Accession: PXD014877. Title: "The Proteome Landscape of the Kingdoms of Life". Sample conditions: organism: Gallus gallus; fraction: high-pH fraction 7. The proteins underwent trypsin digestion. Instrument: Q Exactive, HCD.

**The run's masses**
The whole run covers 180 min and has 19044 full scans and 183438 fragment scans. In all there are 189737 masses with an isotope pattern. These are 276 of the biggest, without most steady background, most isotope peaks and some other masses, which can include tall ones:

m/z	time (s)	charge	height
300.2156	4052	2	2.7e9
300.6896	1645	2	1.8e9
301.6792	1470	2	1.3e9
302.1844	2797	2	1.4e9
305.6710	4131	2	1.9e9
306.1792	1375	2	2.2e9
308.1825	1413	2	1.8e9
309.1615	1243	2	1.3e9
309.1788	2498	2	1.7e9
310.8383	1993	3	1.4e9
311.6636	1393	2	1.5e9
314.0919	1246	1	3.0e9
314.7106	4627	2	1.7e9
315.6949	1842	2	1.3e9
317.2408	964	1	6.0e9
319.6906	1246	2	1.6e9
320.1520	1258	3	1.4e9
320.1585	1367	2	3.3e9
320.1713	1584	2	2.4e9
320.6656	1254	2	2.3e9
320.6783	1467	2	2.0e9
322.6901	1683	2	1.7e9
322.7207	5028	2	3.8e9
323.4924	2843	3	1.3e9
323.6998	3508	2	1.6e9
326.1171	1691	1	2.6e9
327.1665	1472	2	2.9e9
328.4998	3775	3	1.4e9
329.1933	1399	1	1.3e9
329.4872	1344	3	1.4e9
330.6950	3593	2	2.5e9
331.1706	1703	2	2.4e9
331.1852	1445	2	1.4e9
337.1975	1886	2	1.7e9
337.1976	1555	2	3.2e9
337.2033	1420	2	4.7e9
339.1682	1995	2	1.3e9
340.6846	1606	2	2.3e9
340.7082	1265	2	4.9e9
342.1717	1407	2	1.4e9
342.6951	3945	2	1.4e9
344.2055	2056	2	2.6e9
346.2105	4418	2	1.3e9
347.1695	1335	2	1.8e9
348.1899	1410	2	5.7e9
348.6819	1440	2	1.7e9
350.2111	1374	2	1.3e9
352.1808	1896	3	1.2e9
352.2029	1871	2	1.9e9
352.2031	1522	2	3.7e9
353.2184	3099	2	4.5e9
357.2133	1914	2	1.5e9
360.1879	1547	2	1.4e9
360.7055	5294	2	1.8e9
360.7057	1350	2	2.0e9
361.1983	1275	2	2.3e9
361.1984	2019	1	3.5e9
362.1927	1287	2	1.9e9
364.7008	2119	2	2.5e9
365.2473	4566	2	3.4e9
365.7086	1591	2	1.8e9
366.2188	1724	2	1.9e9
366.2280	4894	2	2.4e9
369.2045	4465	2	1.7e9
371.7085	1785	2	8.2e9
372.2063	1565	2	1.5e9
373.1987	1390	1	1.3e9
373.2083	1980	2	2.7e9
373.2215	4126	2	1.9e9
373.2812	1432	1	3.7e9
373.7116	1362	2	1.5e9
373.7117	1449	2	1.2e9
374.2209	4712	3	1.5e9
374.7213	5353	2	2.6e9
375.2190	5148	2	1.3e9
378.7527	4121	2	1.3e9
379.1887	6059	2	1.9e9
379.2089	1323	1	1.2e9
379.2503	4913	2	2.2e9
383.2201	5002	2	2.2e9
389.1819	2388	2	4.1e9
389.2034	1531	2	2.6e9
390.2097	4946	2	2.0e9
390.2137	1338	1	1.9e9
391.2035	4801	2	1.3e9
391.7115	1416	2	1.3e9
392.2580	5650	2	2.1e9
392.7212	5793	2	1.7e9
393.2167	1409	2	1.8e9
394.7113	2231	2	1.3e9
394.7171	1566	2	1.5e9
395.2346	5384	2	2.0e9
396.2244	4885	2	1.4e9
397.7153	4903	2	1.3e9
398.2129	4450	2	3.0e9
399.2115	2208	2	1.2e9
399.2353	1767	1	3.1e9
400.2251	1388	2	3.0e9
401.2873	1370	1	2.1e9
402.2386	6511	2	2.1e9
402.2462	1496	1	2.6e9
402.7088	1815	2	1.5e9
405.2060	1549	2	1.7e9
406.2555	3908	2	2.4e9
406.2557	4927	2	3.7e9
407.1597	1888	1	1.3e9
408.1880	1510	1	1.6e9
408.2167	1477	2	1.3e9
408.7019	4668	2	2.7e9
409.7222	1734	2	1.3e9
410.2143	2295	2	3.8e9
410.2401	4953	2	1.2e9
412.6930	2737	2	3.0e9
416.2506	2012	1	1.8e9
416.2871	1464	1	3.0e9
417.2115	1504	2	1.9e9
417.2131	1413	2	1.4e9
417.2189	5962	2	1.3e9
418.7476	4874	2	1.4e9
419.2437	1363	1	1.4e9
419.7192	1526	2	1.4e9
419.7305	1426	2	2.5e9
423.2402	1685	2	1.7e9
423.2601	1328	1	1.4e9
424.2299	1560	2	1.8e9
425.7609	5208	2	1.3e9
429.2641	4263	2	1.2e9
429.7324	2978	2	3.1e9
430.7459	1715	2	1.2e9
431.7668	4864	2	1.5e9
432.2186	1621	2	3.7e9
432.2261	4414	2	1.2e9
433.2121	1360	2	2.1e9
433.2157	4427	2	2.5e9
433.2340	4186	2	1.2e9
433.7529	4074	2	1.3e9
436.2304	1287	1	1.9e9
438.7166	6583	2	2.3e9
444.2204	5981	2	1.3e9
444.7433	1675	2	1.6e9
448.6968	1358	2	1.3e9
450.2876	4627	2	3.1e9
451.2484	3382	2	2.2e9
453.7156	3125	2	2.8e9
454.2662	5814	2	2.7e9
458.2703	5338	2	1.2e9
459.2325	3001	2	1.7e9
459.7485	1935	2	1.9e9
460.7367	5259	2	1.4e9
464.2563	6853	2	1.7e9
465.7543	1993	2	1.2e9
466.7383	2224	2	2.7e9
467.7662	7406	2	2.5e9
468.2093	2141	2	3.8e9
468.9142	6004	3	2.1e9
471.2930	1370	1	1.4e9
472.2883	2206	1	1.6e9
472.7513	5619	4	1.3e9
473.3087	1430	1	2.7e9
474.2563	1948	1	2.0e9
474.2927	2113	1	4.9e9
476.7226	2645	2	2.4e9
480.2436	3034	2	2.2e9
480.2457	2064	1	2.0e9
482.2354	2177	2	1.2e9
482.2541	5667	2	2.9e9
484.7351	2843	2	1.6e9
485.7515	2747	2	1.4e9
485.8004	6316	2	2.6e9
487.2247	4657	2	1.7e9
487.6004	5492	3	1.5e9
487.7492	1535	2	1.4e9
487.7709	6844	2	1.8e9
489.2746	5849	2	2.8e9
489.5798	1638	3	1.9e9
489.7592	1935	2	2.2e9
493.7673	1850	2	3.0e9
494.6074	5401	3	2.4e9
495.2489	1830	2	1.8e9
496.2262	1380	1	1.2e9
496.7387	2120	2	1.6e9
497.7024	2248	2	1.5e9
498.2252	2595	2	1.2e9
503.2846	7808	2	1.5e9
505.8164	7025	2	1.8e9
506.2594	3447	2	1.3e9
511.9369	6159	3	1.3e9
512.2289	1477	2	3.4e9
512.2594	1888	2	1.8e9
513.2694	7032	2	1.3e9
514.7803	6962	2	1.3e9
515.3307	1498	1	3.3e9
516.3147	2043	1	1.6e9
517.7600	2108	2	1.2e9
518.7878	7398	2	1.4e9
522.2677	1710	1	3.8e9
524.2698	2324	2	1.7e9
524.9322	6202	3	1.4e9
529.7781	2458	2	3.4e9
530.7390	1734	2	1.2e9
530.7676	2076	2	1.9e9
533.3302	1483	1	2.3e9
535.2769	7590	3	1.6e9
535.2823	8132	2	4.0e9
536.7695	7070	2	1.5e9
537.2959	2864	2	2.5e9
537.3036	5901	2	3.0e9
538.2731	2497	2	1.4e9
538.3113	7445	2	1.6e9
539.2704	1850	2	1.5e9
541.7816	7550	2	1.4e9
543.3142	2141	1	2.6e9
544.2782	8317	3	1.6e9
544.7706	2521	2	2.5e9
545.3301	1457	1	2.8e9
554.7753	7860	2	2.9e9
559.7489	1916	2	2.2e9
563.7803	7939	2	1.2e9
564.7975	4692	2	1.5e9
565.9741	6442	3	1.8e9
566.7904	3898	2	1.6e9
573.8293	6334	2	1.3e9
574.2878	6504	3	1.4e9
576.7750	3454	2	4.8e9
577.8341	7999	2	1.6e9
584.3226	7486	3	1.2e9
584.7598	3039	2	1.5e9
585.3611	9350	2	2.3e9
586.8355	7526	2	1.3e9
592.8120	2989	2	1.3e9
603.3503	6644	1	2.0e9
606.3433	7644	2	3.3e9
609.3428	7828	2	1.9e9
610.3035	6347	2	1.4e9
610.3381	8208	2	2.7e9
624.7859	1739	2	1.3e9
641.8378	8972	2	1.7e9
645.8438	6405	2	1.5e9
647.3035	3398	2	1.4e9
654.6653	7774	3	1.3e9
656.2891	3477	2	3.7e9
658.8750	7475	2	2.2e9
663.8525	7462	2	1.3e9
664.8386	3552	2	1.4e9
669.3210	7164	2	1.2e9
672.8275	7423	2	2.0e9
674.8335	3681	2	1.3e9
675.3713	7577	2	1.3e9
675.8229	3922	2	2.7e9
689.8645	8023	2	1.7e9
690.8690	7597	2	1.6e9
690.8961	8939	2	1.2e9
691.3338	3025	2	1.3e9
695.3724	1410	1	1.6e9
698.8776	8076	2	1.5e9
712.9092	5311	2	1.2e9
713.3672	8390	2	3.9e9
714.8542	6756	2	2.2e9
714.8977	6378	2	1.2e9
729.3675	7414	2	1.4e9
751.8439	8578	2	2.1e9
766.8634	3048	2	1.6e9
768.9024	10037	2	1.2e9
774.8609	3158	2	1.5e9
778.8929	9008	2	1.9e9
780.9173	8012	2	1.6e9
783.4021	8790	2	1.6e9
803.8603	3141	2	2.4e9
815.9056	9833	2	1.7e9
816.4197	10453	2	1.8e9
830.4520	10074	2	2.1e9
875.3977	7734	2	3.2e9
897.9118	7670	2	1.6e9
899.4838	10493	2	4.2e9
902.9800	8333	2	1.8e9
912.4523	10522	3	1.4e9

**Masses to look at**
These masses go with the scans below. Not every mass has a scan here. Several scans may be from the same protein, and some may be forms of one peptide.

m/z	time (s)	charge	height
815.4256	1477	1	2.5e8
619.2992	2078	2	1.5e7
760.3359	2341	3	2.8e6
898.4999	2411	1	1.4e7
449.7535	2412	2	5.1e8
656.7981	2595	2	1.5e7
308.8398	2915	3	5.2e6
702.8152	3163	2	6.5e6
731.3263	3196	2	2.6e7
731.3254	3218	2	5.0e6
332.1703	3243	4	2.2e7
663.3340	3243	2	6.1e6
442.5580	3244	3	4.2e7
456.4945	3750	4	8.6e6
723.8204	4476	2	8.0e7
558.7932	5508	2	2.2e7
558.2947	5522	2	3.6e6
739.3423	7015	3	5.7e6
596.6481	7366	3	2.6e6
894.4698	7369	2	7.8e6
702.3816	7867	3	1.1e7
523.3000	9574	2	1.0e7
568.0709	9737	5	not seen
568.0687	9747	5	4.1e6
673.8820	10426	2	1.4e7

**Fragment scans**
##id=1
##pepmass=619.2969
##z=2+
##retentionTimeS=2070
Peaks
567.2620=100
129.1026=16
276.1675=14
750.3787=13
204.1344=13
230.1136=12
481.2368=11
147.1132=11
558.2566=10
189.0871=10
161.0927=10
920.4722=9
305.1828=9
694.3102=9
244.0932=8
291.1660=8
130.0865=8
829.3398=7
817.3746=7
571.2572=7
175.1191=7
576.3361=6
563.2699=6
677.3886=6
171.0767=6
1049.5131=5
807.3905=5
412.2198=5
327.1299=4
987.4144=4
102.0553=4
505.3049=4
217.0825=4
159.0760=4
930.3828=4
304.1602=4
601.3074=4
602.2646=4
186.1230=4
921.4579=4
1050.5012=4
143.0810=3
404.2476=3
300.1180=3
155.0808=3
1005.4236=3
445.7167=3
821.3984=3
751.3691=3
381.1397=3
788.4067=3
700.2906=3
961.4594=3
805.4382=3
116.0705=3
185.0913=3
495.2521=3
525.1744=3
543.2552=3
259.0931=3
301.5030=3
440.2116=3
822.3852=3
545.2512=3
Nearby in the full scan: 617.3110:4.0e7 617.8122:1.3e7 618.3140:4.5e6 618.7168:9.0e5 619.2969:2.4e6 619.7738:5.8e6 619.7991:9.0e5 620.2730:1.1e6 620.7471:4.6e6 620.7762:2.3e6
Peak identities:
- 147.1132: y(1)
- 204.1344: y(2)
- 291.1660: y(3)
- 404.2476: y(4)
- 505.3049: y(5)
- 576.3361: y(6)
- 677.3886: y(7)
- 805.4382: y(8)
- 920.4722: y(9)
- 1049.5131: y(10)
- 189.0871: b(2)
- 129.1026: y(1)-H2O
- 130.0865: y(1)-NH3
- 186.1230: y(2)-H2O
- 788.4067: y(8)-NH3
- 171.0767: b(2)-H2O
- 300.1180: b(3)-H2O
- 161.0927: a(2)
- 102.0553: Imm-E
Sequence: TSEDQTATLSGK - 0.99
From: Nuclear factor of activated T cells 3 (NFATC3, A0A1D5P8S9)

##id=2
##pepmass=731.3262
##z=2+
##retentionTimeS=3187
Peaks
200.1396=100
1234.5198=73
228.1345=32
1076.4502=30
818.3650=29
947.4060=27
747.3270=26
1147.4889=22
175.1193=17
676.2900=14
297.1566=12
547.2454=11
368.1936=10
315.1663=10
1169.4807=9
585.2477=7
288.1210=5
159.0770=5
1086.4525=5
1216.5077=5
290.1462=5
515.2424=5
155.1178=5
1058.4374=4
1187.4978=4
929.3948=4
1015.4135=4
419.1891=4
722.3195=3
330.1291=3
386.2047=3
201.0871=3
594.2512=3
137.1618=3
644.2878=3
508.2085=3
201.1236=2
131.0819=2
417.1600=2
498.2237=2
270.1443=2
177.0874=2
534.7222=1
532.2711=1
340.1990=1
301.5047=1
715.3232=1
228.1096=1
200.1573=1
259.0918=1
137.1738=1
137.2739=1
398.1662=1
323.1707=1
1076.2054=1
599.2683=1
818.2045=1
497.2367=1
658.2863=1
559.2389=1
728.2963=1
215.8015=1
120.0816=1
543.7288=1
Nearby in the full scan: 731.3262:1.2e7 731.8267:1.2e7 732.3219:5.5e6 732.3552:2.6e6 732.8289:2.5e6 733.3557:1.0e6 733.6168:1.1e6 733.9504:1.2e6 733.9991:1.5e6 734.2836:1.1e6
Peak identities:
- 175.1193: y(1)
- 290.1462: y(2)
- 419.1891: y(3)
- 547.2454: y(4)
- 676.2900: y(5)
- 747.3270: y(6)
- 818.3650: y(7)
- 947.4060: y(8)
- 1076.4502: y(9)
- 1147.4889: y(10)
- 1234.5198: y(11)
- 228.1345: b(2)
- 315.1663: b(3)
- 386.2047: b(4)
- 515.2424: b(5)
- 644.2878: b(6)
- 715.3232: b(7)
- 658.2863: y(5)-H2O
- 929.3948: y(8)-H2O
- 1058.4374: y(9)-H2O
- 1216.5077: y(11)-H2O
- 297.1566: b(3)-H2O
- 368.1936: b(4)-H2O
- 497.2367: b(5)-H2O
- 200.1396: a(2)
- 722.3195: prec-H2O++
- 131.0819: int(SA-CO)
- 159.0770: int(SA)
- 201.0871: int(AE)
- 201.1236: int(LS)
- 259.0918: int(EE)
- 288.1210: int(SAE)
- 330.1291: int(AEE)
- 417.1600: int(SAEE)
Sequence: (+57.02)-GLSAEEAAEQEDR - 0.55 / another sequence or form - 0.45
From: Nuclear migration protein nudC (NUDC, Q5ZIN1), if the peptide is right

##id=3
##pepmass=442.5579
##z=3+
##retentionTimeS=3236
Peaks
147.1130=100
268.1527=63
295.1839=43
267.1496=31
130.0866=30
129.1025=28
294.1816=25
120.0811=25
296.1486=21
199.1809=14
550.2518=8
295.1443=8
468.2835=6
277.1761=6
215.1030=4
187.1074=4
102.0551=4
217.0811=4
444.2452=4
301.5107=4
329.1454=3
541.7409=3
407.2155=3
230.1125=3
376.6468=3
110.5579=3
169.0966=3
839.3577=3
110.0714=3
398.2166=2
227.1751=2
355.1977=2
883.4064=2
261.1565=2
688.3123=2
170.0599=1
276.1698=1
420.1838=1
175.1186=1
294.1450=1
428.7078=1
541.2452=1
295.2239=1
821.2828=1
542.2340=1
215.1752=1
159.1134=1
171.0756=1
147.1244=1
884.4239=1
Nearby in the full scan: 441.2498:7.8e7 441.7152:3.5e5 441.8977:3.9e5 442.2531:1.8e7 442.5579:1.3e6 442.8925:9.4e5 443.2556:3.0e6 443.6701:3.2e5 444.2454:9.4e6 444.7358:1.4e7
Peak identities:
- 147.1130: y(1)
- 261.1565: y(2)
- 398.2166: y(3)
- 883.4064: y(7)
- 550.2518: y(9)++
- 227.1751: b(2)
- 129.1025: y(1)-H2O
- 130.0866: y(1)-NH3
- 541.2452: y(9)-H2O++
- 541.7409: y(9)-NH3++
- 199.1809: a(2)
- 110.0714: Imm-H
- 120.0811: Imm-F
Sequence: LITDSFNHHNK - 0.95
From: Nuclear migration protein nudC (NUDC, Q5ZIN1)

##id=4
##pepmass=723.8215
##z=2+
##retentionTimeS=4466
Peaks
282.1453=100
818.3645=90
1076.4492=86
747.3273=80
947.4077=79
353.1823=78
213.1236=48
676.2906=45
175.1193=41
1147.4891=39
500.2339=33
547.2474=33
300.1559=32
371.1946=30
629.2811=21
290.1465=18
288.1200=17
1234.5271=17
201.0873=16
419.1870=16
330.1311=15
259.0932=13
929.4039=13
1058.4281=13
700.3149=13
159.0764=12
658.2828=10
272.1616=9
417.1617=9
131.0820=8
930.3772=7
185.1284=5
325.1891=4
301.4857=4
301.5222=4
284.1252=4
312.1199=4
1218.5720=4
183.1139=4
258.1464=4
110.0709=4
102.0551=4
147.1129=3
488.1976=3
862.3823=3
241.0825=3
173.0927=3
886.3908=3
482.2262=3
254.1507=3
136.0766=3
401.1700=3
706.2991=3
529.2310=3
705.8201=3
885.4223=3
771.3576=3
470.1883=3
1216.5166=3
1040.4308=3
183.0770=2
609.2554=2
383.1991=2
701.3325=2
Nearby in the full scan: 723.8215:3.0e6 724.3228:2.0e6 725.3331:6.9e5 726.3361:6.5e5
Peak identities:
- 175.1193: y(1)
- 290.1465: y(2)
- 419.1870: y(3)
- 547.2474: y(4)
- 676.2906: y(5)
- 747.3273: y(6)
- 818.3645: y(7)
- 947.4077: y(8)
- 1076.4492: y(9)
- 1147.4891: y(10)
- 1234.5271: y(11)
- 213.1236: b(2)
- 300.1559: b(3)
- 371.1946: b(4)
- 500.2339: b(5)
- 629.2811: b(6)
- 700.3149: b(7)
- 771.3576: b(8)
- 658.2828: y(5)-H2O
- 929.4039: y(8)-H2O
- 930.3772: y(8)-NH3
- 1216.5166: y(11)-H2O
- 609.2554: y(11)-NH3++
- 282.1453: b(3)-H2O
- 353.1823: b(4)-H2O
- 482.2262: b(5)-H2O
- 185.1284: a(2)
- 272.1616: a(3)
- 131.0820: int(SA-CO)
- 159.0764: int(SA)
- 173.0927: int(AE-CO)
- 183.0770: int(AE-H2O)
- 201.0873: int(AE)
- 241.0825: int(EE-H2O)
- 259.0932: int(EE)
- 288.1200: int(SAE)
- 312.1199: int(AEE-H2O)
- 330.1311: int(AEE)
- 401.1700: int(AEEA)
- 417.1617: int(SAEE)
- 102.0551: Imm-E
Sequence: (+42.01)-GLSAEEAAEQEDR - 0.99
From: Nuclear migration protein nudC (NUDC, Q5ZIN1)

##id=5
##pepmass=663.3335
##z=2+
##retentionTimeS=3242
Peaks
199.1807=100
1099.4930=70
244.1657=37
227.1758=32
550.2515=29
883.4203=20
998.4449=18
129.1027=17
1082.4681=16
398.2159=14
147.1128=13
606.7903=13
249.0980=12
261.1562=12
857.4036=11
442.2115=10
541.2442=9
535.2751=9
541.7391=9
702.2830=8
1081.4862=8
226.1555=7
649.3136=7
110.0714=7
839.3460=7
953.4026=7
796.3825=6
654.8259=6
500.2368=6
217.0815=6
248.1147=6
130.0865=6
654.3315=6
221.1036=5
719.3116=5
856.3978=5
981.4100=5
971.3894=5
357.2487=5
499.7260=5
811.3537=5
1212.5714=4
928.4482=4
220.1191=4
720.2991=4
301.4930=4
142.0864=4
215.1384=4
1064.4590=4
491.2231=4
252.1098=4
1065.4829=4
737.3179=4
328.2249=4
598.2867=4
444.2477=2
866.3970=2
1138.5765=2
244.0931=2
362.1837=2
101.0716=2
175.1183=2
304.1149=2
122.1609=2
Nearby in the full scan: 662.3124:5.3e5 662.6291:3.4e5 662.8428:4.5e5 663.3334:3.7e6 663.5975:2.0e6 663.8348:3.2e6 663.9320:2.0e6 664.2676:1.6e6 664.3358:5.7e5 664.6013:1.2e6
Same neutral mass as scan 3, in a different charge state and at about the same time. Shared peaks include that scan's b(2), y(1), y(2), y(3), y(7) and y(9)++.
Peak identities:
- 147.1128: y(1)
- 261.1562: y(2)
- 398.2159: y(3)
- 535.2751: y(4)
- 649.3136: y(5)
- 796.3825: y(6)
- 883.4203: y(7)
- 442.2115: y(7)++
- 998.4449: y(8)
- 499.7260: y(8)++
- 1099.4930: y(9)
- 550.2515: y(9)++
- 1212.5714: y(10)
- 606.7903: y(10)++
- 227.1758: b(2)
- 328.2249: b(3)
- 928.4482: b(8)
- 129.1027: y(1)-H2O
- 130.0865: y(1)-NH3
- 866.3970: y(7)-NH3
- 981.4100: y(8)-NH3
- 1081.4862: y(9)-H2O
- 1082.4681: y(9)-NH3
- 541.2442: y(9)-H2O++
- 541.7391: y(9)-NH3++
- 598.2867: y(10)-NH3++
- 199.1807: a(2)
- 654.3315: prec-H2O++
- 654.8259: prec-NH3++
- 215.1384: int(IT)
- 217.0815: int(TD)
- 252.1098: int(NH)
- 304.1149: int(TDS)
- 110.0714: Imm-H
Sequence: LITDSFNHHNK - 0.99
From: Nuclear migration protein nudC (NUDC, Q5ZIN1)

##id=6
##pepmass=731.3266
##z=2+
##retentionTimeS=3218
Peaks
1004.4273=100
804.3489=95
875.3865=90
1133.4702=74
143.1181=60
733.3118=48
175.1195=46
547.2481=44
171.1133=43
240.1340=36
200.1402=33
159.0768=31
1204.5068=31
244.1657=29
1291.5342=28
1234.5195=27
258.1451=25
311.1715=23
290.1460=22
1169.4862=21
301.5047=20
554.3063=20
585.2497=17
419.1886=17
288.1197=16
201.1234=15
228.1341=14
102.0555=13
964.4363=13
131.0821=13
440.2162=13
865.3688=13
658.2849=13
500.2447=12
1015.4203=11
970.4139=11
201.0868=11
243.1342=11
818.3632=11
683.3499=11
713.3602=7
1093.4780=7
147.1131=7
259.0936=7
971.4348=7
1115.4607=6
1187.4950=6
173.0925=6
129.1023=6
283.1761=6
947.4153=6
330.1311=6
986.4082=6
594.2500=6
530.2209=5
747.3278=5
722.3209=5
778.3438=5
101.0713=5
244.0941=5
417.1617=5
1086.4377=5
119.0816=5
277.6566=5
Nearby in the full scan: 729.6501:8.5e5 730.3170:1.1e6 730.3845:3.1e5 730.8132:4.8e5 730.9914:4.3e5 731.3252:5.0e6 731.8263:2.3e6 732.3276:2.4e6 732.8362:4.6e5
Against scan 4, the neutral mass is about 15.01 Da heavier. Recurring here: that scan's y(1), y(2), y(3) and y(4).
Peak identities:
- 175.1195: y(1)
- 290.1460: y(2)
- 419.1886: y(3)
- 547.2481: y(4)
- 733.3118: y(5)
- 804.3489: y(6)
- 875.3865: y(7)
- 1004.4273: y(8)
- 1133.4702: y(9)
- 1204.5068: y(10)
- 1291.5342: y(11)
- 171.1133: b(2)
- 258.1451: b(3)
- 530.2209: y(4)-NH3
- 1115.4607: y(9)-H2O
- 594.2500: y(10)-NH3++
- 240.1340: b(3)-H2O
- 311.1715: b(4)-H2O
- 440.2162: b(5)-H2O
- 143.1181: a(2)
- 722.3209: prec-H2O++
- 131.0821: int(SA-CO)
- 159.0768: int(SA)
- 173.0925: int(AE-CO)
- 201.0868: int(AE)
- 201.1234: int(LS)
- 259.0936: int(EE)
- 288.1197: int(SAE)
- 330.1311: int(AEE)
- 417.1617: int(SAEE)
- 101.0713: Imm-Q
- 102.0555: Imm-E
Sequence: GLSAEEAAE(+57.02)QEDR - 0.75 / another sequence or form - 0.25
From: Nuclear migration protein nudC (NUDC, Q5ZIN1), if the peptide is right

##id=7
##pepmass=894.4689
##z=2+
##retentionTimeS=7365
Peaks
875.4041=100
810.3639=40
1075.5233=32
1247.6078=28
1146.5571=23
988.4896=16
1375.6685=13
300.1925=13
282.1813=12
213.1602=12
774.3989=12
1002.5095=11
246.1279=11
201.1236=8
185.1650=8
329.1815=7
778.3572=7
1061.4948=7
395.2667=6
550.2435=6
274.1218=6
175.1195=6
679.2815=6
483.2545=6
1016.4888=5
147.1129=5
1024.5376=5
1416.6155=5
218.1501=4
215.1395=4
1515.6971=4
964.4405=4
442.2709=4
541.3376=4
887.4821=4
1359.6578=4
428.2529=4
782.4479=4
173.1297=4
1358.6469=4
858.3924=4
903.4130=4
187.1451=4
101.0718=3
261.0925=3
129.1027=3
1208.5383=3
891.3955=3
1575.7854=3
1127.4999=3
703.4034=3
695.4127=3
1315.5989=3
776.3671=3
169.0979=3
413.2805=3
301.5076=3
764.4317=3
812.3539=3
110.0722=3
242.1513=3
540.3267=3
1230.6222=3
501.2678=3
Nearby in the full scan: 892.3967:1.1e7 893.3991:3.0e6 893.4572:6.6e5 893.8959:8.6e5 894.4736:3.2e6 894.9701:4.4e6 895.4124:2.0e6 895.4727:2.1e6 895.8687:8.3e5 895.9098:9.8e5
Peak identities:
- 175.1195: y(1)
- 550.2435: y(4)
- 679.2815: y(5)
- 778.3572: y(6)
- 875.4041: y(7)
- 988.4896: y(8)
- 1075.5233: y(9)
- 1146.5571: y(10)
- 1247.6078: y(11)
- 1375.6685: y(12)
- 1575.7854: y(14)
- 213.1602: b(2)
- 300.1925: b(3)
- 413.2805: b(4)
- 541.3376: b(5)
- 1358.6469: y(12)-NH3
- 282.1813: b(3)-H2O
- 395.2667: b(4)-H2O
- 695.4127: b(7)-H2O
- 782.4479: b(8)-H2O
- 185.1650: a(2)
- 173.1297: int(LS-CO)
- 201.1236: int(LS)
- 242.1513: int(LQ)
- 329.1815: int(SLQ)
- 442.2709: int(LSLQ)
- 101.0718: Imm-Q
- 1359.6578: y(12)-NH3 isotope
Sequence: VLSLQTASIPVEC(+57.02)SQR - 0.99
From: Nuclear factor of activated T cells 3 (NFATC3, A0A1D5P8S9)

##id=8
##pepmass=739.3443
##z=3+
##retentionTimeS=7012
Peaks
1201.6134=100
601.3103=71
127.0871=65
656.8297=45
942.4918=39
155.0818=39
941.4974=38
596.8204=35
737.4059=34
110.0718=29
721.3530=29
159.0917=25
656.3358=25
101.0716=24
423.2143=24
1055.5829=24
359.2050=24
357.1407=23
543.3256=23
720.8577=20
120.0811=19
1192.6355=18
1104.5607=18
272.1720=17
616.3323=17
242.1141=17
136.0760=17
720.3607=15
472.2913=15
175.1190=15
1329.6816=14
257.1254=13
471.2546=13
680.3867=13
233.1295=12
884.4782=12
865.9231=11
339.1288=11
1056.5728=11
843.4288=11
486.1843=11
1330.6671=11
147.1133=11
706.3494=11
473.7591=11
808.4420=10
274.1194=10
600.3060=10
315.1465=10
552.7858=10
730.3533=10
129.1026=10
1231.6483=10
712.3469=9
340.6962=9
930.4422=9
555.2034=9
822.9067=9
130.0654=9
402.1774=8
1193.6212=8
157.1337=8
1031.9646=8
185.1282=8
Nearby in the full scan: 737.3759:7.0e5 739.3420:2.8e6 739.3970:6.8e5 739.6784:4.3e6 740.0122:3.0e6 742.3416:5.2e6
Peak identities:
- 175.1190: y(1)
- 272.1720: y(2)
- 359.2050: y(3)
- 472.2913: y(4)
- 543.3256: y(5)
- 680.3867: y(6)
- 340.6962: y(6)++
- 737.4059: y(7)
- 884.4782: y(8)
- 941.4974: y(9)
- 471.2546: y(9)++
- 1104.5607: y(10)
- 552.7858: y(10)++
- 1201.6134: y(11)
- 601.3103: y(11)++
- 1329.6816: y(12)
- 865.9231: y(15)++
- 930.4422: y(16)++
- 155.0818: b(2)
- 242.1141: b(3)
- 357.1407: b(4)
- 486.1843: b(5)
- 656.3358: y(12)-H2O++
- 656.8297: y(12)-NH3++
- 720.3607: y(13)-H2O++
- 720.8577: y(13)-NH3++
- 339.1288: b(4)-H2O
- 555.2034: b(6)-H2O
- 127.0871: a(2)
- 157.1337: int(AL-CO)
- 185.1282: int(AL)
- 257.1254: int(QQ)
- 274.1194: int(SW)
- 315.1465: int(WQ)
- 402.1774: int(SWQ)
- 101.0716: Imm-Q
- 110.0718: Imm-H
- 120.0811: Imm-F
- 136.0760: Imm-Y
- 159.0917: Imm-W
- 721.3530: y(13)-NH3++ isotope
Sequence: GPSDESWQQPYGFGHALSPR - 0.99
From: Nuclear factor of activated T cells 3 (NFATC3, A0A1D5P8S9)

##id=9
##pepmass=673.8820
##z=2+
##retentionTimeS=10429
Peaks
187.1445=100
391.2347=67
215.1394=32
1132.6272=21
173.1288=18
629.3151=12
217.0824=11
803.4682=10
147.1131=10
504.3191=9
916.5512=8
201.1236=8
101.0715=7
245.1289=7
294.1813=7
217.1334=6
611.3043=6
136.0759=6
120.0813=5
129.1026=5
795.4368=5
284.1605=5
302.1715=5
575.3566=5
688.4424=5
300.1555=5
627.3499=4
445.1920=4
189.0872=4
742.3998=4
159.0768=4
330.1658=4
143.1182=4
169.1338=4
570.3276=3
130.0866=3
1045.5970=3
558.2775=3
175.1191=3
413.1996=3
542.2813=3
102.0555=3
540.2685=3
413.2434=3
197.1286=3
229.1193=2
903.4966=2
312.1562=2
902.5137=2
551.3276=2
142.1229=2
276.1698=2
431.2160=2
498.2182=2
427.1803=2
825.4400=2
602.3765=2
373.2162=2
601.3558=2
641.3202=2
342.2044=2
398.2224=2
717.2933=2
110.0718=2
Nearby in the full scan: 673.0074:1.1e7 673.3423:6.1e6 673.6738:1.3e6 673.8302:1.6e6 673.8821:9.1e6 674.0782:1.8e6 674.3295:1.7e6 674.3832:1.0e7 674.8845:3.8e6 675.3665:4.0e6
Peak identities:
- 147.1131: y(1)
- 294.1813: y(2)
- 391.2347: y(3)
- 504.3191: y(4)
- 575.3566: y(5)
- 688.4424: y(6)
- 803.4682: y(7)
- 916.5512: y(8)
- 1045.5970: y(9)
- 1132.6272: y(10)
- 215.1394: b(2)
- 302.1715: b(3)
- 431.2160: b(4)
- 129.1026: y(1)-H2O
- 130.0866: y(1)-NH3
- 276.1698: y(2)-H2O
- 197.1286: b(2)-H2O
- 284.1605: b(3)-H2O
- 413.1996: b(4)-H2O
- 641.3202: b(6)-H2O
- 825.4400: b(8)-H2O
- 187.1445: a(2)
- 173.1288: int(LS-CO)
- 189.0872: int(SE-CO)
- 201.1236: int(LS)
- 217.0824: int(SE)
- 217.1334: int(PF-CO)
- 229.1193: int(LD)
- 245.1289: int(PF)
- 300.1555: int(DLA)
- 312.1562: int(LSE-H2O)
- 330.1658: int(LSE)
- 342.2044: int(LDL)
- 413.2434: int(LDLA)
- 445.1920: int(SELD)
- 102.0555: Imm-E
- 120.0813: Imm-F
Sequence: TLSELDLAIPFK - 0.99
From: Nuclear migration protein nudC (NUDC, Q5ZIN1)

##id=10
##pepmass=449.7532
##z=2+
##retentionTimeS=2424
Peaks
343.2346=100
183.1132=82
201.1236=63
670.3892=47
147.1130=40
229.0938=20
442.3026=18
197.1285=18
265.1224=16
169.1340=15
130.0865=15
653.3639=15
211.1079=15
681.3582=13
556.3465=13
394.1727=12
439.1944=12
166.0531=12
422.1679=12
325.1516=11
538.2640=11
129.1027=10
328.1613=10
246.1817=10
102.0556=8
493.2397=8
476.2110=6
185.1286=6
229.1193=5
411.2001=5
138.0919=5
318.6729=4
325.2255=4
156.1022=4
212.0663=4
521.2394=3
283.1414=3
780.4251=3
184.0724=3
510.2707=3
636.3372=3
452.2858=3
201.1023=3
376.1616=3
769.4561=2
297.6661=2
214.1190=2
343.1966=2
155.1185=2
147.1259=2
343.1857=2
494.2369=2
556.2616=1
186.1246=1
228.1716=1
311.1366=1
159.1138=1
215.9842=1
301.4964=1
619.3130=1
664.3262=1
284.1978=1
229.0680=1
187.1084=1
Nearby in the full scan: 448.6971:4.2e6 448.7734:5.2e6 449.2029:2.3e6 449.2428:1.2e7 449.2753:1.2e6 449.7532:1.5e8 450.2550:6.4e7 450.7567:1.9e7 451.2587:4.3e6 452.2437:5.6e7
Peak identities:
- 147.1130: y(1)
- 246.1817: y(2)
- 343.2346: y(3)
- 442.3026: y(4)
- 556.3465: y(5)
- 670.3892: y(6)
- 769.4561: y(7)
- 229.1193: b(2)
- 129.1027: y(1)-H2O
- 130.0865: y(1)-NH3
- 228.1716: y(2)-H2O
- 325.2255: y(3)-H2O
- 653.3639: y(6)-NH3
- 211.1079: b(2)-H2O
- 325.1516: b(3)-H2O
- 439.1944: b(4)-H2O
- 538.2640: b(5)-H2O
- 102.0556: a(1)
- 201.1236: a(2)
- 169.1340: int(VP-CO)
- 186.1246: int(VN-CO)
- 197.1285: int(VP)
- 214.1190: int(VN)
- 229.0938: int(NN)
- 328.1613: int(VNN)
Sequence: EVNNVPVK - 0.99
From: Nuclear migration protein nudC (NUDC, Q5ZIN1)

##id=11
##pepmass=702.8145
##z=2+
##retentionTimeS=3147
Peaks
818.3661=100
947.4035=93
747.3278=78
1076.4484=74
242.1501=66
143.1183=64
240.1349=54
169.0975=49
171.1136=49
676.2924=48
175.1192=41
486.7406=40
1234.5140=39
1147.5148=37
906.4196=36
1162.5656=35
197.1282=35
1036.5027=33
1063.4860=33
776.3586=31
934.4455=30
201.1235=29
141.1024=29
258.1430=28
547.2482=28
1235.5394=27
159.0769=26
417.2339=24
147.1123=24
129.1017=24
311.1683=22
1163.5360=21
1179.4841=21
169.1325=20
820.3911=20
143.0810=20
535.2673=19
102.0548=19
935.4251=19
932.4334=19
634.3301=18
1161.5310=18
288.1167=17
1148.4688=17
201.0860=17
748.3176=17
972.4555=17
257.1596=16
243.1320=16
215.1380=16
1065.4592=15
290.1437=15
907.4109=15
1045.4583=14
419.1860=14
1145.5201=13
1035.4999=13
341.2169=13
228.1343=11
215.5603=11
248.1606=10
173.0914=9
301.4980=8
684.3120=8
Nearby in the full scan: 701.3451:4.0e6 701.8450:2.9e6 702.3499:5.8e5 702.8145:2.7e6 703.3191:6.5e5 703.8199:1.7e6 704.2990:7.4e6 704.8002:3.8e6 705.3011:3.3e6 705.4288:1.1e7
Compared with scan 4, this peptide measures about 42.01 Da lighter. Shared peaks include that scan's y(3), y(4), y(5), y(6), y(7), y(8), y(9) and y(11). Shifted by that mass: that scan's b(2) to 171.1136, b(3) to 258.1430.
Peak identities:
- 175.1192: y(1)
- 290.1437: y(2)
- 419.1860: y(3)
- 547.2482: y(4)
- 676.2924: y(5)
- 747.3278: y(6)
- 818.3661: y(7)
- 947.4035: y(8)
- 1076.4484: y(9)
- 1234.5140: y(11)
- 171.1136: b(2)
- 258.1430: b(3)
- 240.1349: b(3)-H2O
- 311.1683: b(4)-H2O
- 143.1183: a(2)
- 143.0810: int(AA)
- 159.0769: int(SA)
- 173.0914: int(AE-CO)
- 201.0860: int(AE)
- 201.1235: int(LS)
- 288.1167: int(SAE)
- 102.0548: Imm-E
Sequence: GLSAEEAAEQEDR - 0.99
From: Nuclear migration protein nudC (NUDC, Q5ZIN1)

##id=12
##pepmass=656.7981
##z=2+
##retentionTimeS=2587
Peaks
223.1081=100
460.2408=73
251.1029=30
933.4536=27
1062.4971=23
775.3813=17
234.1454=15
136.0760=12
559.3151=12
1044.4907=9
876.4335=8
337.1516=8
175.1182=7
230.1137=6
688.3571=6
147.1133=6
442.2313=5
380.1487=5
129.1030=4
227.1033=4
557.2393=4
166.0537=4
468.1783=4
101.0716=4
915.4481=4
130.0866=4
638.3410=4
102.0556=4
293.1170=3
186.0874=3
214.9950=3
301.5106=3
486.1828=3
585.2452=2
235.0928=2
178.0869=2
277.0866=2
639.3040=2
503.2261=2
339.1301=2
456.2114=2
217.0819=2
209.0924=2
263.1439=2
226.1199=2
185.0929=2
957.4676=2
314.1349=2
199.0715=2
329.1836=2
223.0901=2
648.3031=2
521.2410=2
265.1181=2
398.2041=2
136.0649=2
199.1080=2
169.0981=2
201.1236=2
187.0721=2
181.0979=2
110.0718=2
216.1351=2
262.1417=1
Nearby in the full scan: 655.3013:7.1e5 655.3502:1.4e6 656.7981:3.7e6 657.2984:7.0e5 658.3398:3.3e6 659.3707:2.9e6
Peak identities:
- 147.1133: y(1)
- 234.1454: y(2)
- 460.2408: y(4)
- 559.3151: y(5)
- 688.3571: y(6)
- 775.3813: y(7)
- 876.4335: y(8)
- 933.4536: y(9)
- 1062.4971: y(10)
- 251.1029: b(2)
- 380.1487: b(3)
- 129.1030: y(1)-H2O
- 130.0866: y(1)-NH3
- 216.1351: y(2)-H2O
- 442.2313: y(4)-H2O
- 915.4481: y(9)-H2O
- 1044.4907: y(10)-H2O
- 223.1081: a(2)
- 187.0721: int(EG)
- 199.0715: int(SE-H2O)
- 199.1080: int(PE-CO)
- 209.0924: int(PE-H2O)
- 217.0819: int(SE)
- 227.1033: int(PE)
- 314.1349: int(PES)
- 102.0556: Imm-E
- 136.0760: Imm-Y
Sequence: SYEGTSEVPESK - 0.99
From: Nuclear factor of activated T cells 3 (NFATC3, A0A1D5P8S9)

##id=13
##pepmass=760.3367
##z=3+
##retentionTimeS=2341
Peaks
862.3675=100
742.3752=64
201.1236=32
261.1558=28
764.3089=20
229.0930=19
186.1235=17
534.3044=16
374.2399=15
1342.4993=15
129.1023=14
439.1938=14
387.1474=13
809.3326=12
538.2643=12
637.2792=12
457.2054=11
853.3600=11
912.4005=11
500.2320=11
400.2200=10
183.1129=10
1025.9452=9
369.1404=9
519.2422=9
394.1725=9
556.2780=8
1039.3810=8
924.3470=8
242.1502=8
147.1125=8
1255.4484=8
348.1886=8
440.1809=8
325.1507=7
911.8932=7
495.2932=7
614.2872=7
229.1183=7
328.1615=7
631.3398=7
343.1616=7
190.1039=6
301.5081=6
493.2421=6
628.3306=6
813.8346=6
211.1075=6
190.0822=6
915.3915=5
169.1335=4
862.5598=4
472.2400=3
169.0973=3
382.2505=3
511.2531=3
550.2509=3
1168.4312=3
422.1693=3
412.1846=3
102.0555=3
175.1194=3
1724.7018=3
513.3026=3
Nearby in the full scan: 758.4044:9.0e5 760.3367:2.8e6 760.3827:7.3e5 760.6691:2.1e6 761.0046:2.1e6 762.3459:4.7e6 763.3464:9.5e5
Peak identities:
- 147.1125: y(1)
- 261.1558: y(2)
- 348.1886: y(3)
- 550.2509: y(5)
- 637.2792: y(6)
- 809.3326: y(8)
- 924.3470: y(9)
- 1039.3810: y(10)
- 1168.4312: y(11)
- 1255.4484: y(12)
- 1342.4993: y(13)
- 764.3089: y(14)++
- 813.8346: y(15)++
- 862.3675: y(16)++
- 911.8932: y(17)++
- 1025.9452: y(19)++
- 229.1183: b(2)
- 343.1616: b(3)
- 457.2054: b(4)
- 556.2780: b(5)
- 129.1023: y(1)-H2O
- 853.3600: y(16)-H2O++
- 211.1075: b(2)-H2O
- 325.1507: b(3)-H2O
- 439.1938: b(4)-H2O
- 440.1809: b(4)-NH3
- 538.2643: b(5)-H2O
- 102.0555: a(1)
- 201.1236: a(2)
- 229.0930: int(NN)
- 328.1615: int(VNN)
- 912.4005: y(17)++ isotope
Sequence: EVNNVPVK(+57.02)SSEDDGDSSDSNK - 0.90
From: Nuclear migration protein nudC (NUDC, Q5ZIN1)

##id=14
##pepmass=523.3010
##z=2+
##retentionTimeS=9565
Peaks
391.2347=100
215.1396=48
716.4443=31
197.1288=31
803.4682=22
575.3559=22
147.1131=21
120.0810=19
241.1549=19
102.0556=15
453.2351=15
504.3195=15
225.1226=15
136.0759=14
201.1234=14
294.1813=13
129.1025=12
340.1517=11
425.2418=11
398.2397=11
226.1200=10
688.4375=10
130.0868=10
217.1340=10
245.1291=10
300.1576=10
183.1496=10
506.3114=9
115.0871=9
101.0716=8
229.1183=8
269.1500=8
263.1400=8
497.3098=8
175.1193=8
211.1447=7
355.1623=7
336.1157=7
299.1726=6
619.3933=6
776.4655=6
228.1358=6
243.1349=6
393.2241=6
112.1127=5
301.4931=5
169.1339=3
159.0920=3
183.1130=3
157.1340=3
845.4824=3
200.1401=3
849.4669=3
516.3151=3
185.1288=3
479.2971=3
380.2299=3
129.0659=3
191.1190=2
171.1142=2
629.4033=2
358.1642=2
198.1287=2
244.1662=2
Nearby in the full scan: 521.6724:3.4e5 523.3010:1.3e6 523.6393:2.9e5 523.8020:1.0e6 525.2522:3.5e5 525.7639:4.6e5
Relative to scan 9, the neutral mass is about 301.16 Da lighter. Shared peaks include scan 9's y(1), y(2), y(3), y(4), y(5), y(6) and y(7).
Peak identities:
- 147.1131: y(1)
- 294.1813: y(2)
- 391.2347: y(3)
- 504.3195: y(4)
- 575.3559: y(5)
- 688.4375: y(6)
- 803.4682: y(7)
- 243.1349: b(2)
- 358.1642: b(3)
- 129.1025: y(1)-H2O
- 130.0868: y(1)-NH3
- 225.1226: b(2)-H2O
- 340.1517: b(3)-H2O
- 453.2351: b(4)-H2O
- 102.0556: a(1)
- 215.1396: a(2)
- 157.1340: int(LA-CO)
- 183.1496: int(IP-CO)
- 185.1288: int(LA)
- 201.1234: int(LD-CO)
- 211.1447: int(IP)
- 217.1340: int(PF-CO)
- 229.1183: int(LD)
- 245.1291: int(PF)
- 300.1576: int(DLA)
- 120.0810: Imm-F
Sequence: ELDLAIPFK - 0.99
From: Nuclear migration protein nudC (NUDC, Q5ZIN1)

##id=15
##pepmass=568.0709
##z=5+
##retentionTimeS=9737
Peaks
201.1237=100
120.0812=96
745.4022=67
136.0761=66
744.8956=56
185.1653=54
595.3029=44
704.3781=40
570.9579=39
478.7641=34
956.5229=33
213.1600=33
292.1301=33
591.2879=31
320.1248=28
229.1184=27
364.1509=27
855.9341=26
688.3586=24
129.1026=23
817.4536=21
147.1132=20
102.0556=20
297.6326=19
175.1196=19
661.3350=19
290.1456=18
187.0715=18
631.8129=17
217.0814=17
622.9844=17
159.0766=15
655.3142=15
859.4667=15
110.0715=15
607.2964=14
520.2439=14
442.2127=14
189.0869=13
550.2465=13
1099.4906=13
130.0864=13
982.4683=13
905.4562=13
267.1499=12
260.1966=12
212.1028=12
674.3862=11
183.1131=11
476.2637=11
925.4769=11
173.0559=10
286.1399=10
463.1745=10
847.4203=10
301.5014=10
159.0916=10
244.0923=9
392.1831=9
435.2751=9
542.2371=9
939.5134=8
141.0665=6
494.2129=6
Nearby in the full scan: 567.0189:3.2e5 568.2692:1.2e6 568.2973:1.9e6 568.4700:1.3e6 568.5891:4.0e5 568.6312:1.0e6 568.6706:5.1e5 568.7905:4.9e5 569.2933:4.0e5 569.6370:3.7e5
Peak identities:
- 147.1132: y(1)
- 442.2127: y(7)++
- 1099.4906: y(9)
- 550.2465: y(9)++
- 855.9341: y(14)++
- 570.9579: y(14)+++
- 905.4562: y(15)++
- 622.9844: y(16)+++
- 661.3350: y(17)+++
- 217.0814: b(2)
- 364.1509: b(3)
- 129.1026: y(1)-H2O
- 130.0864: y(1)-NH3
- 847.4203: y(14)-NH3++
- 925.4769: y(16)-NH3++
- 189.0869: a(2)
- 244.0923: int(GGE)
- 102.0556: Imm-E
- 110.0715: Imm-H
- 120.0812: Imm-F
Sequence: TDFFTGGEDGVAEK(+57.02)LITDSFNHHNK - 0.35 / another sequence or form - 0.65
From: Nuclear migration protein nudC (NUDC, Q5ZIN1), if the peptide is right

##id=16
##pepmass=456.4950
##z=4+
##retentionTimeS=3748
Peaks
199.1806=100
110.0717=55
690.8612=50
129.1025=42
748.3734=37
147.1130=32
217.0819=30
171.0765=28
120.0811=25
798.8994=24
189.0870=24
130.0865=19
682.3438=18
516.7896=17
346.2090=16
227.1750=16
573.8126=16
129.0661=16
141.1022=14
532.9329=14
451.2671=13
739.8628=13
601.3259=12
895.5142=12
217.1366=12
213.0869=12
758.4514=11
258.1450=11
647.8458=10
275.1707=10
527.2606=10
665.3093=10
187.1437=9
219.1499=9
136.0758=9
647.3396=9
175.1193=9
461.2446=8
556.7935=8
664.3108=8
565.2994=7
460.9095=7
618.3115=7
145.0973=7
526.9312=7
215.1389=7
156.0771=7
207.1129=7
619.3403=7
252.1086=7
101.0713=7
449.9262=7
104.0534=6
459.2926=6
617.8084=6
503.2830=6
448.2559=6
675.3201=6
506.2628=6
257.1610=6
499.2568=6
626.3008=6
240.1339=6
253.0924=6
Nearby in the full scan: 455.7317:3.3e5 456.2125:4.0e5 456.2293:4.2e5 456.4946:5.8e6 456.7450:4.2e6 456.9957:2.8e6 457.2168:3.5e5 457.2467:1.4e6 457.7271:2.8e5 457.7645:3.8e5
Relative to scan 5, the neutral mass is about 497.30 Da heavier. Recurring here: that scan's b(2) and y(1). Moved by the same mass, divided by the ion's charge: that scan's y(2) to 758.4514 (y(6) here), y(3) to 895.5142 (y(7) here), y(7)++ to 690.8612 (y(11)++ here), y(8)++ to 748.3734 (y(12)++ here), y(9)++ to 798.8994 (y(13)++ here).
Peak identities:
- 147.1130: y(1)
- 275.1707: y(2)
- 346.2090: y(3)
- 459.2926: y(4)
- 758.4514: y(6)
- 895.5142: y(7)
- 448.2559: y(7)++
- 516.7896: y(8)++
- 573.8126: y(9)++
- 647.3396: y(10)++
- 690.8612: y(11)++
- 460.9095: y(11)+++
- 748.3734: y(12)++
- 499.2568: y(12)+++
- 798.8994: y(13)++
- 532.9329: y(13)+++
- 227.1750: b(2)
- 129.1025: y(1)-H2O
- 130.0865: y(1)-NH3
- 257.1610: y(2)-H2O
- 258.1450: y(2)-NH3
- 565.2994: y(9)-NH3++
- 682.3438: y(11)-NH3++
- 739.8628: y(12)-NH3++
- 199.1806: a(2)
- 187.1437: int(IT-CO)
- 189.0870: int(TD-CO)
- 215.1389: int(IT)
- 217.0819: int(TD)
- 252.1086: int(NH)
- 101.0713: Imm-Q
- 110.0717: Imm-H
- 120.0811: Imm-F
- 461.2446: y(11)+++ isotope
- 647.8458: y(10)++ isotope
Sequence: LITDSFNHHNK(+57.02)LAQK - 0.70 / another sequence or form - 0.30
From: Nuclear migration protein nudC (NUDC, Q5ZIN1), if the peptide is right

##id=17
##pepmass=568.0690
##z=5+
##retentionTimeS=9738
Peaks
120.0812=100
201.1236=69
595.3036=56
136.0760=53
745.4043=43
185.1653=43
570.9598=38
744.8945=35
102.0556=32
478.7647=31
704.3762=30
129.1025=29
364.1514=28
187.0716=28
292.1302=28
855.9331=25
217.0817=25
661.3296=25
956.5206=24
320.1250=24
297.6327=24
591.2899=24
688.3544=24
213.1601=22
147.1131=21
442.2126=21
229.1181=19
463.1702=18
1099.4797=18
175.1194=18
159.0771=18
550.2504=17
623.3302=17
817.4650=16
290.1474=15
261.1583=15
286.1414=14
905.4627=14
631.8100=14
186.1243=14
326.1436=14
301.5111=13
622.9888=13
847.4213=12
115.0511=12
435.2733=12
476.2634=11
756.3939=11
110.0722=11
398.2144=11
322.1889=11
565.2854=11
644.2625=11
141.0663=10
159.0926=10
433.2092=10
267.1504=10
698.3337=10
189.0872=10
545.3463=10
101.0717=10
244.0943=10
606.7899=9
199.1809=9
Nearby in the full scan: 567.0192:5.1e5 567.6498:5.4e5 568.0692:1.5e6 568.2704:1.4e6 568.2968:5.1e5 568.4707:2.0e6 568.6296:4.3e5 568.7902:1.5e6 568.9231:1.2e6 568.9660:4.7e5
Relative to scan 5, the neutral mass is about 1510.66 Da heavier. Recurring here: scan 5's y(1), y(2), y(3), y(7)++, y(9), y(9)++ and y(10)++.
Peak identities:
- 147.1131: y(1)
- 261.1583: y(2)
- 398.2144: y(3)
- 442.2126: y(7)++
- 1099.4797: y(9)
- 550.2504: y(9)++
- 606.7899: y(10)++
- 855.9331: y(14)++
- 570.9598: y(14)+++
- 905.4627: y(15)++
- 622.9888: y(16)+++
- 661.3296: y(17)+++
- 217.0817: b(2)
- 364.1514: b(3)
- 129.1025: y(1)-H2O
- 433.2092: y(7)-H2O++
- 847.4213: y(14)-NH3++
- 189.0872: a(2)
- 244.0943: int(GGE)
- 102.0556: Imm-E
- 110.0722: Imm-H
- 120.0812: Imm-F
Sequence: TDFFTGGEDGVAEK(+57.02)LITDSFNHHNK - 0.65 / TDFFTGGEDGVAE(+57.02)KLITDSFNHHNK - 0.05 / another sequence or form - 0.30
The fragments leave the site open.
From: Nuclear migration protein nudC (NUDC, Q5ZIN1), if the peptide is right

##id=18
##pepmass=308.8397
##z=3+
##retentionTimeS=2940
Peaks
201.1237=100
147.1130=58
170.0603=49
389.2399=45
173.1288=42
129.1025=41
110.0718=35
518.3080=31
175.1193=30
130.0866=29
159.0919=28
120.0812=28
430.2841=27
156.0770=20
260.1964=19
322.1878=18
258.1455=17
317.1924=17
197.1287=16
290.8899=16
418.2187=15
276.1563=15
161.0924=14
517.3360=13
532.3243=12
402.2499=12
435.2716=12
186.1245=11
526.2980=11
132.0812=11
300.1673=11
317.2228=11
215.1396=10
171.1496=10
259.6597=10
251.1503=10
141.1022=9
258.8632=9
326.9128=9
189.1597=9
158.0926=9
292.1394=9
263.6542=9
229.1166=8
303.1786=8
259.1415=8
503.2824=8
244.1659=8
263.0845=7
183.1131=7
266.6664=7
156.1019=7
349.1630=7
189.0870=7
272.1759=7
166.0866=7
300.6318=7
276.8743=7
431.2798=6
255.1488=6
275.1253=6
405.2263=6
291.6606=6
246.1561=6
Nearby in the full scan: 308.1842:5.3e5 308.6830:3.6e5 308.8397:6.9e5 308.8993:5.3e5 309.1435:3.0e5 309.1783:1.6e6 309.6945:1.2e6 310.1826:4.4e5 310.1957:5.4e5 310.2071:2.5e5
Peak identities:
- 175.1193: y(1)
- 322.1878: y(2)
- 435.2716: y(3)
- 532.3243: y(4)
- 266.6664: y(4)++
- 317.1924: y(5)++
- 292.1394: b(3)
- 158.0926: y(1)-NH3
- 405.2263: y(7)-H2O++
- 110.0718: Imm-H
- 120.0812: Imm-F
Sequence: PGHTPIFR - 0.80 / another sequence or form - 0.20
From: Nuclear factor of activated T cells 3 (NFATC3, A0A1D5P8S9), if the peptide is right

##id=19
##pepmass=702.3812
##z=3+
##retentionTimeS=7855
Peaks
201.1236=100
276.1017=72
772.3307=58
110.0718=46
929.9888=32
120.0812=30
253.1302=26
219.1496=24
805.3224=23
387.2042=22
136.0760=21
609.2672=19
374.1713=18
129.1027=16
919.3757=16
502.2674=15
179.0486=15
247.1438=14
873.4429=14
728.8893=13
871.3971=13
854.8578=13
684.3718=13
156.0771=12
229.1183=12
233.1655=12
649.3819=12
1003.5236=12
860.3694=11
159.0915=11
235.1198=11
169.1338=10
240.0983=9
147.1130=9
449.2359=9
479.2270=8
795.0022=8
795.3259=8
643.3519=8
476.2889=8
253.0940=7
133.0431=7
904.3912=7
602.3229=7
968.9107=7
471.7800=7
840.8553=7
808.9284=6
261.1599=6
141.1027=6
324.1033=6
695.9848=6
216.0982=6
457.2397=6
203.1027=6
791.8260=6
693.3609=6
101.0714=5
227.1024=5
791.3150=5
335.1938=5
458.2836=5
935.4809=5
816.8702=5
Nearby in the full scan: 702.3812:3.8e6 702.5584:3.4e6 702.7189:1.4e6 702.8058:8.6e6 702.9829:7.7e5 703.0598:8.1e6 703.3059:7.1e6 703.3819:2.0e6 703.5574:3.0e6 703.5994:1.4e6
Peak identities:
- 147.1130: y(1)
- 935.4809: y(8)
- 728.8893: y(13)++
- 1003.5236: y(18)++
- 649.3819: b(6)
- 471.7800: b(9)++
- 808.9284: b(15)++
- 219.1496: b(4)-H2O++
- 129.1027: a(2)
- 110.0718: Imm-H
- 120.0812: Imm-F
Sequence: VGLK(+57.02)GHPPVIDGELFNEVK - 0.25 / VGLKGH(+57.02)PPVIDGELFNEVK - 0.10 / another sequence or form - 0.65
The fragments leave the site open.
From: Nuclear migration protein nudC (NUDC, Q5ZIN1), if the peptide is right

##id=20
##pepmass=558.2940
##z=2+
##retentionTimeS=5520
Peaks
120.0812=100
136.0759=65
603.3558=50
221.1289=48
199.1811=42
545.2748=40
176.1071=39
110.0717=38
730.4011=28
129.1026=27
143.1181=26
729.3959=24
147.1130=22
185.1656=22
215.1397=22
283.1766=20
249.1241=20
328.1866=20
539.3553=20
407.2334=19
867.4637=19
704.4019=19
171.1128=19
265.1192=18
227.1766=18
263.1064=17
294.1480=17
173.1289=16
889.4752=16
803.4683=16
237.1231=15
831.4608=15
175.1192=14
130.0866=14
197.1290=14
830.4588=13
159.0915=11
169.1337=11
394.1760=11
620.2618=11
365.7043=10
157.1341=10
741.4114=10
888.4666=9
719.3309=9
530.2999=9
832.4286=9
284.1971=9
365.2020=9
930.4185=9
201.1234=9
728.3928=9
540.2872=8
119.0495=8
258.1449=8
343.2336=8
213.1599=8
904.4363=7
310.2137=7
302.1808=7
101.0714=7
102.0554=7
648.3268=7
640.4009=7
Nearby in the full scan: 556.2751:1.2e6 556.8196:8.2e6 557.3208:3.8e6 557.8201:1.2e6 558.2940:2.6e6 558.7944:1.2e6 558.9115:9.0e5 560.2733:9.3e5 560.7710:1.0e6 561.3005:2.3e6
Peak identities:
- 147.1130: y(1)
- 294.1480: y(2)
- 407.2334: y(3)
- 603.3558: y(5)
- 302.1808: y(5)++
- 704.4019: y(6)
- 867.4637: y(7)
- 249.1241: b(2)
- 129.1026: y(1)-H2O
- 130.0866: y(1)-NH3
- 343.2336: y(3)-CH4SO
- 539.3553: y(5)-CH4SO
- 640.4009: y(6)-CH4SO
- 803.4683: y(7)-CH4SO
- 394.1760: b(3)-H2O
- 221.1289: a(2)
- 310.2137: int(PVI)
- 120.0812: Imm-F
- 136.0759: Imm-Y
Sequence: FTYTPVIM(+15.99)K - 0.85 / FTYTPVLM(+15.99)K - 0.15
Leucine and isoleucine cannot be told apart here.
From: Nuclear factor of activated T cells 3 (NFATC3, A0A1D5P8S9)

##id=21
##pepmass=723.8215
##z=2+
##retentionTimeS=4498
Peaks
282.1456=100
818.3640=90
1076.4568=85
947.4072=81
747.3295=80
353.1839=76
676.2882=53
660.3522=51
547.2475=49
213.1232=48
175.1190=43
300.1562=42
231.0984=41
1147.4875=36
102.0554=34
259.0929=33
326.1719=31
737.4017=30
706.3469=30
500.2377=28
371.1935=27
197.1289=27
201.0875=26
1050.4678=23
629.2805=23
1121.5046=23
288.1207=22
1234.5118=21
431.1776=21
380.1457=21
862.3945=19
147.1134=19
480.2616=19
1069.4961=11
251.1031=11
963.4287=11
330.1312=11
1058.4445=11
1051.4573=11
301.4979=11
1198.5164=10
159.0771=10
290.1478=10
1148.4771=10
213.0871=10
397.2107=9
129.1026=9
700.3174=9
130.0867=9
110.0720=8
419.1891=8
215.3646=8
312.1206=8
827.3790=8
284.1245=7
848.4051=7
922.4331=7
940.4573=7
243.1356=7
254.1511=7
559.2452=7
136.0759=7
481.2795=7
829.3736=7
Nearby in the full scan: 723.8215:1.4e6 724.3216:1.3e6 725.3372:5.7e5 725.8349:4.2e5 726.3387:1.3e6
Same precursor as scan 4. Shared peaks include that scan's y(4), y(5), y(6), y(7), y(8), y(9), y(10) and y(11).
Peak identities:
- 175.1190: y(1)
- 290.1478: y(2)
- 419.1891: y(3)
- 547.2475: y(4)
- 676.2882: y(5)
- 747.3295: y(6)
- 818.3640: y(7)
- 947.4072: y(8)
- 1076.4568: y(9)
- 1147.4875: y(10)
- 1234.5118: y(11)
- 213.1232: b(2)
- 300.1562: b(3)
- 371.1935: b(4)
- 500.2377: b(5)
- 629.2805: b(6)
- 700.3174: b(7)
- 1058.4445: y(9)-H2O
- 282.1456: b(3)-H2O
- 353.1839: b(4)-H2O
- 159.0771: int(SA)
- 201.0875: int(AE)
- 231.0984: int(EE-CO)
- 259.0929: int(EE)
- 288.1207: int(SAE)
- 312.1206: int(AEE-H2O)
- 330.1312: int(AEE)
- 102.0554: Imm-E
Sequence: (+42.01)-GLSAEEAAEQEDR - 0.99
From: Nuclear migration protein nudC (NUDC, Q5ZIN1)

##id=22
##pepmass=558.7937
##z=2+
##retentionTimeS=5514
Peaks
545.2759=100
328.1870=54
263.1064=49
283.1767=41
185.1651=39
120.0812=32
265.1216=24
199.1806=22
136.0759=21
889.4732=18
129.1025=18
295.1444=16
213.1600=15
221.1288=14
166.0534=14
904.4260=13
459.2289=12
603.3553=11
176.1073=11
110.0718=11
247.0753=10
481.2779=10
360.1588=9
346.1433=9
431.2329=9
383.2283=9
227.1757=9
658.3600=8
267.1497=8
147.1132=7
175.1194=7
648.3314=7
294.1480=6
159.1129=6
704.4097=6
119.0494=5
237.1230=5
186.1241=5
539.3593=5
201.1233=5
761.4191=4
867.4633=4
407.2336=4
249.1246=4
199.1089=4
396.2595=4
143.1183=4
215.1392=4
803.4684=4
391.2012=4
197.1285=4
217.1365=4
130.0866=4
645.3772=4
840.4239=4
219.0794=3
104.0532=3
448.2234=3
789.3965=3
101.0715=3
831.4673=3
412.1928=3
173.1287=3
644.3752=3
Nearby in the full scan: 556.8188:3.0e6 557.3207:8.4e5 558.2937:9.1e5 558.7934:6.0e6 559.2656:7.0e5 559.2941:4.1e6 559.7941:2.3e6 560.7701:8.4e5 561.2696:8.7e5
Peak identities:
- 147.1132: y(1)
- 294.1480: y(2)
- 407.2336: y(3)
- 603.3553: y(5)
- 704.4097: y(6)
- 867.4633: y(7)
- 249.1246: b(2)
- 412.1928: b(3)
- 129.1025: y(1)-H2O
- 130.0866: y(1)-NH3
- 539.3593: y(5)-CH4SO
- 803.4684: y(7)-CH4SO
- 221.1288: a(2)
- 104.0532: Imm-M
- 120.0812: Imm-F
- 136.0759: Imm-Y
Sequence: FTYTPVLM(+15.99)K picked at isotope +1 - 0.40 / FTYTPVIM(+15.99)K picked at isotope +1 - 0.40 / another sequence or form - 0.20
Leucine and isoleucine cannot be told apart here.
From: Nuclear factor of activated T cells 3 (NFATC3, A0A1D5P8S9), if the peptide is right

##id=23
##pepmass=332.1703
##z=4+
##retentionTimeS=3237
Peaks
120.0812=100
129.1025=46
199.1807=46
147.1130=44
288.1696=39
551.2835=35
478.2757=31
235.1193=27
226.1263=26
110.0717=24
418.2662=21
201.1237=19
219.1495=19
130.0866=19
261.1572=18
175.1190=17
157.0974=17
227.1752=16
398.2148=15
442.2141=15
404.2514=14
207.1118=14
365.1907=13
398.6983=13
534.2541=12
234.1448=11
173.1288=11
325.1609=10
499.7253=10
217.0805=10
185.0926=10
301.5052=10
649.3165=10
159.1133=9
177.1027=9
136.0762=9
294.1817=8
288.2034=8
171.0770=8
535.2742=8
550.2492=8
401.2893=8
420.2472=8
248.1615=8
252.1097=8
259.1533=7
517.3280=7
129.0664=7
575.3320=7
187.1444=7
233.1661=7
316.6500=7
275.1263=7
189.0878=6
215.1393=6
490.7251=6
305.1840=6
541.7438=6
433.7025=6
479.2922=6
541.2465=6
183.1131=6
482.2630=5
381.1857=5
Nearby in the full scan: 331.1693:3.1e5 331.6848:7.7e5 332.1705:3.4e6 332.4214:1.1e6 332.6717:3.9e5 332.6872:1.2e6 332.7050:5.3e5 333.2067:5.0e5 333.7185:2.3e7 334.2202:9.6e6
Same neutral mass as scan 3, in a different charge state and at about the same time. Recurring here: that scan's b(2), y(1), y(2), y(3) and y(9)++.
Peak identities:
- 147.1130: y(1)
- 261.1572: y(2)
- 398.2148: y(3)
- 535.2742: y(4)
- 649.3165: y(5)
- 325.1609: y(5)++
- 398.6983: y(6)++
- 442.2141: y(7)++
- 499.7253: y(8)++
- 550.2492: y(9)++
- 227.1752: b(2)
- 129.1025: y(1)-H2O
- 130.0866: y(1)-NH3
- 381.1857: y(3)-NH3
- 316.6500: y(5)-NH3++
- 433.7025: y(7)-NH3++
- 490.7251: y(8)-H2O++
- 541.2465: y(9)-H2O++
- 199.1807: a(2)
- 187.1444: int(IT-CO)
- 189.0878: int(TD-CO)
- 215.1393: int(IT)
- 217.0805: int(TD)
- 252.1097: int(NH)
- 275.1263: int(HH)
- 110.0717: Imm-H
- 120.0812: Imm-F
- 541.7438: y(9)-H2O++ isotope
Sequence: LITDSFNHHNK - 0.99
From: Nuclear migration protein nudC (NUDC, Q5ZIN1)

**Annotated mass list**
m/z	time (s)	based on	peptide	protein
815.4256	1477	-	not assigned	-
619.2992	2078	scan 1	TSEDQTATLSGK	NFATC3
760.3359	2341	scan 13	EVNNVPVK(+57.02)SSEDDGDSSDSNK	NUDC
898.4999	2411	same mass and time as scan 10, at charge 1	EVNNVPVK	NUDC
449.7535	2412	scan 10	EVNNVPVK	NUDC
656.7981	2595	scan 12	SYEGTSEVPESK	NFATC3
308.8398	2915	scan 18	PGHTPIFR (uncertain)	NFATC3, if the peptide is right
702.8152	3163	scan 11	GLSAEEAAEQEDR	NUDC
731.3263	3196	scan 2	(+57.02)-GLSAEEAAEQEDR (uncertain)	NUDC, if the peptide is right
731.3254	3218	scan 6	GLSAEEAAE(+57.02)QEDR (uncertain)	NUDC, if the peptide is right
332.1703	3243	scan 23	LITDSFNHHNK	NUDC
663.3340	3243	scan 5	LITDSFNHHNK	NUDC
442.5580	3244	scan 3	LITDSFNHHNK	NUDC
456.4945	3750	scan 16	LITDSFNHHNK(+57.02)LAQK (uncertain)	NUDC, if the peptide is right
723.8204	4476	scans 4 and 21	(+42.01)-GLSAEEAAEQEDR	NUDC
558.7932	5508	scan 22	FTYTPVLM(+15.99)K picked at isotope +1 (only a guess)	NFATC3, if the peptide is right
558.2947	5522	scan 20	FTYTPVIM(+15.99)K	NFATC3
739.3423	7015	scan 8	GPSDESWQQPYGFGHALSPR	NFATC3
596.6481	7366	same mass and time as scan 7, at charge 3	VLSLQTASIPVEC(+57.02)SQR	NFATC3
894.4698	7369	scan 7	VLSLQTASIPVEC(+57.02)SQR	NFATC3
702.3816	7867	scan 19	VGLK(+57.02)GHPPVIDGELFNEVK (only a guess)	NUDC, if the peptide is right
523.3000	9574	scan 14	ELDLAIPFK	NUDC
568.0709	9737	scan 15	TDFFTGGEDGVAEK(+57.02)LITDSFNHHNK (only a guess)	NUDC, if the peptide is right
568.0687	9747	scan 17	TDFFTGGEDGVAEK(+57.02)LITDSFNHHNK (uncertain)	NUDC, if the peptide is right
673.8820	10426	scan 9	TLSELDLAIPFK	NUDC

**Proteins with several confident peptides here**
- Scans 1, 7, 8, 12 and 20: 5 peptides of Nuclear factor of activated T cells 3 (NFATC3, A0A1D5P8S9). These scans cover residues 84-95, 217-236, 341-352, 577-592 and 693-701 of its 1121 residues. Scans 18 and 22 may belong here too.
- Scans 3, 4, 5, 9, 10, 11, 13, 14, 21 and 23: 6 peptides of Nuclear migration protein nudC (NUDC, Q5ZIN1). These scans cover residues 2-14, 59-69, 133-153 and 187-198 of its 341 residues. Scans 2, 6, 15, 16, 17 and 19 may belong here too.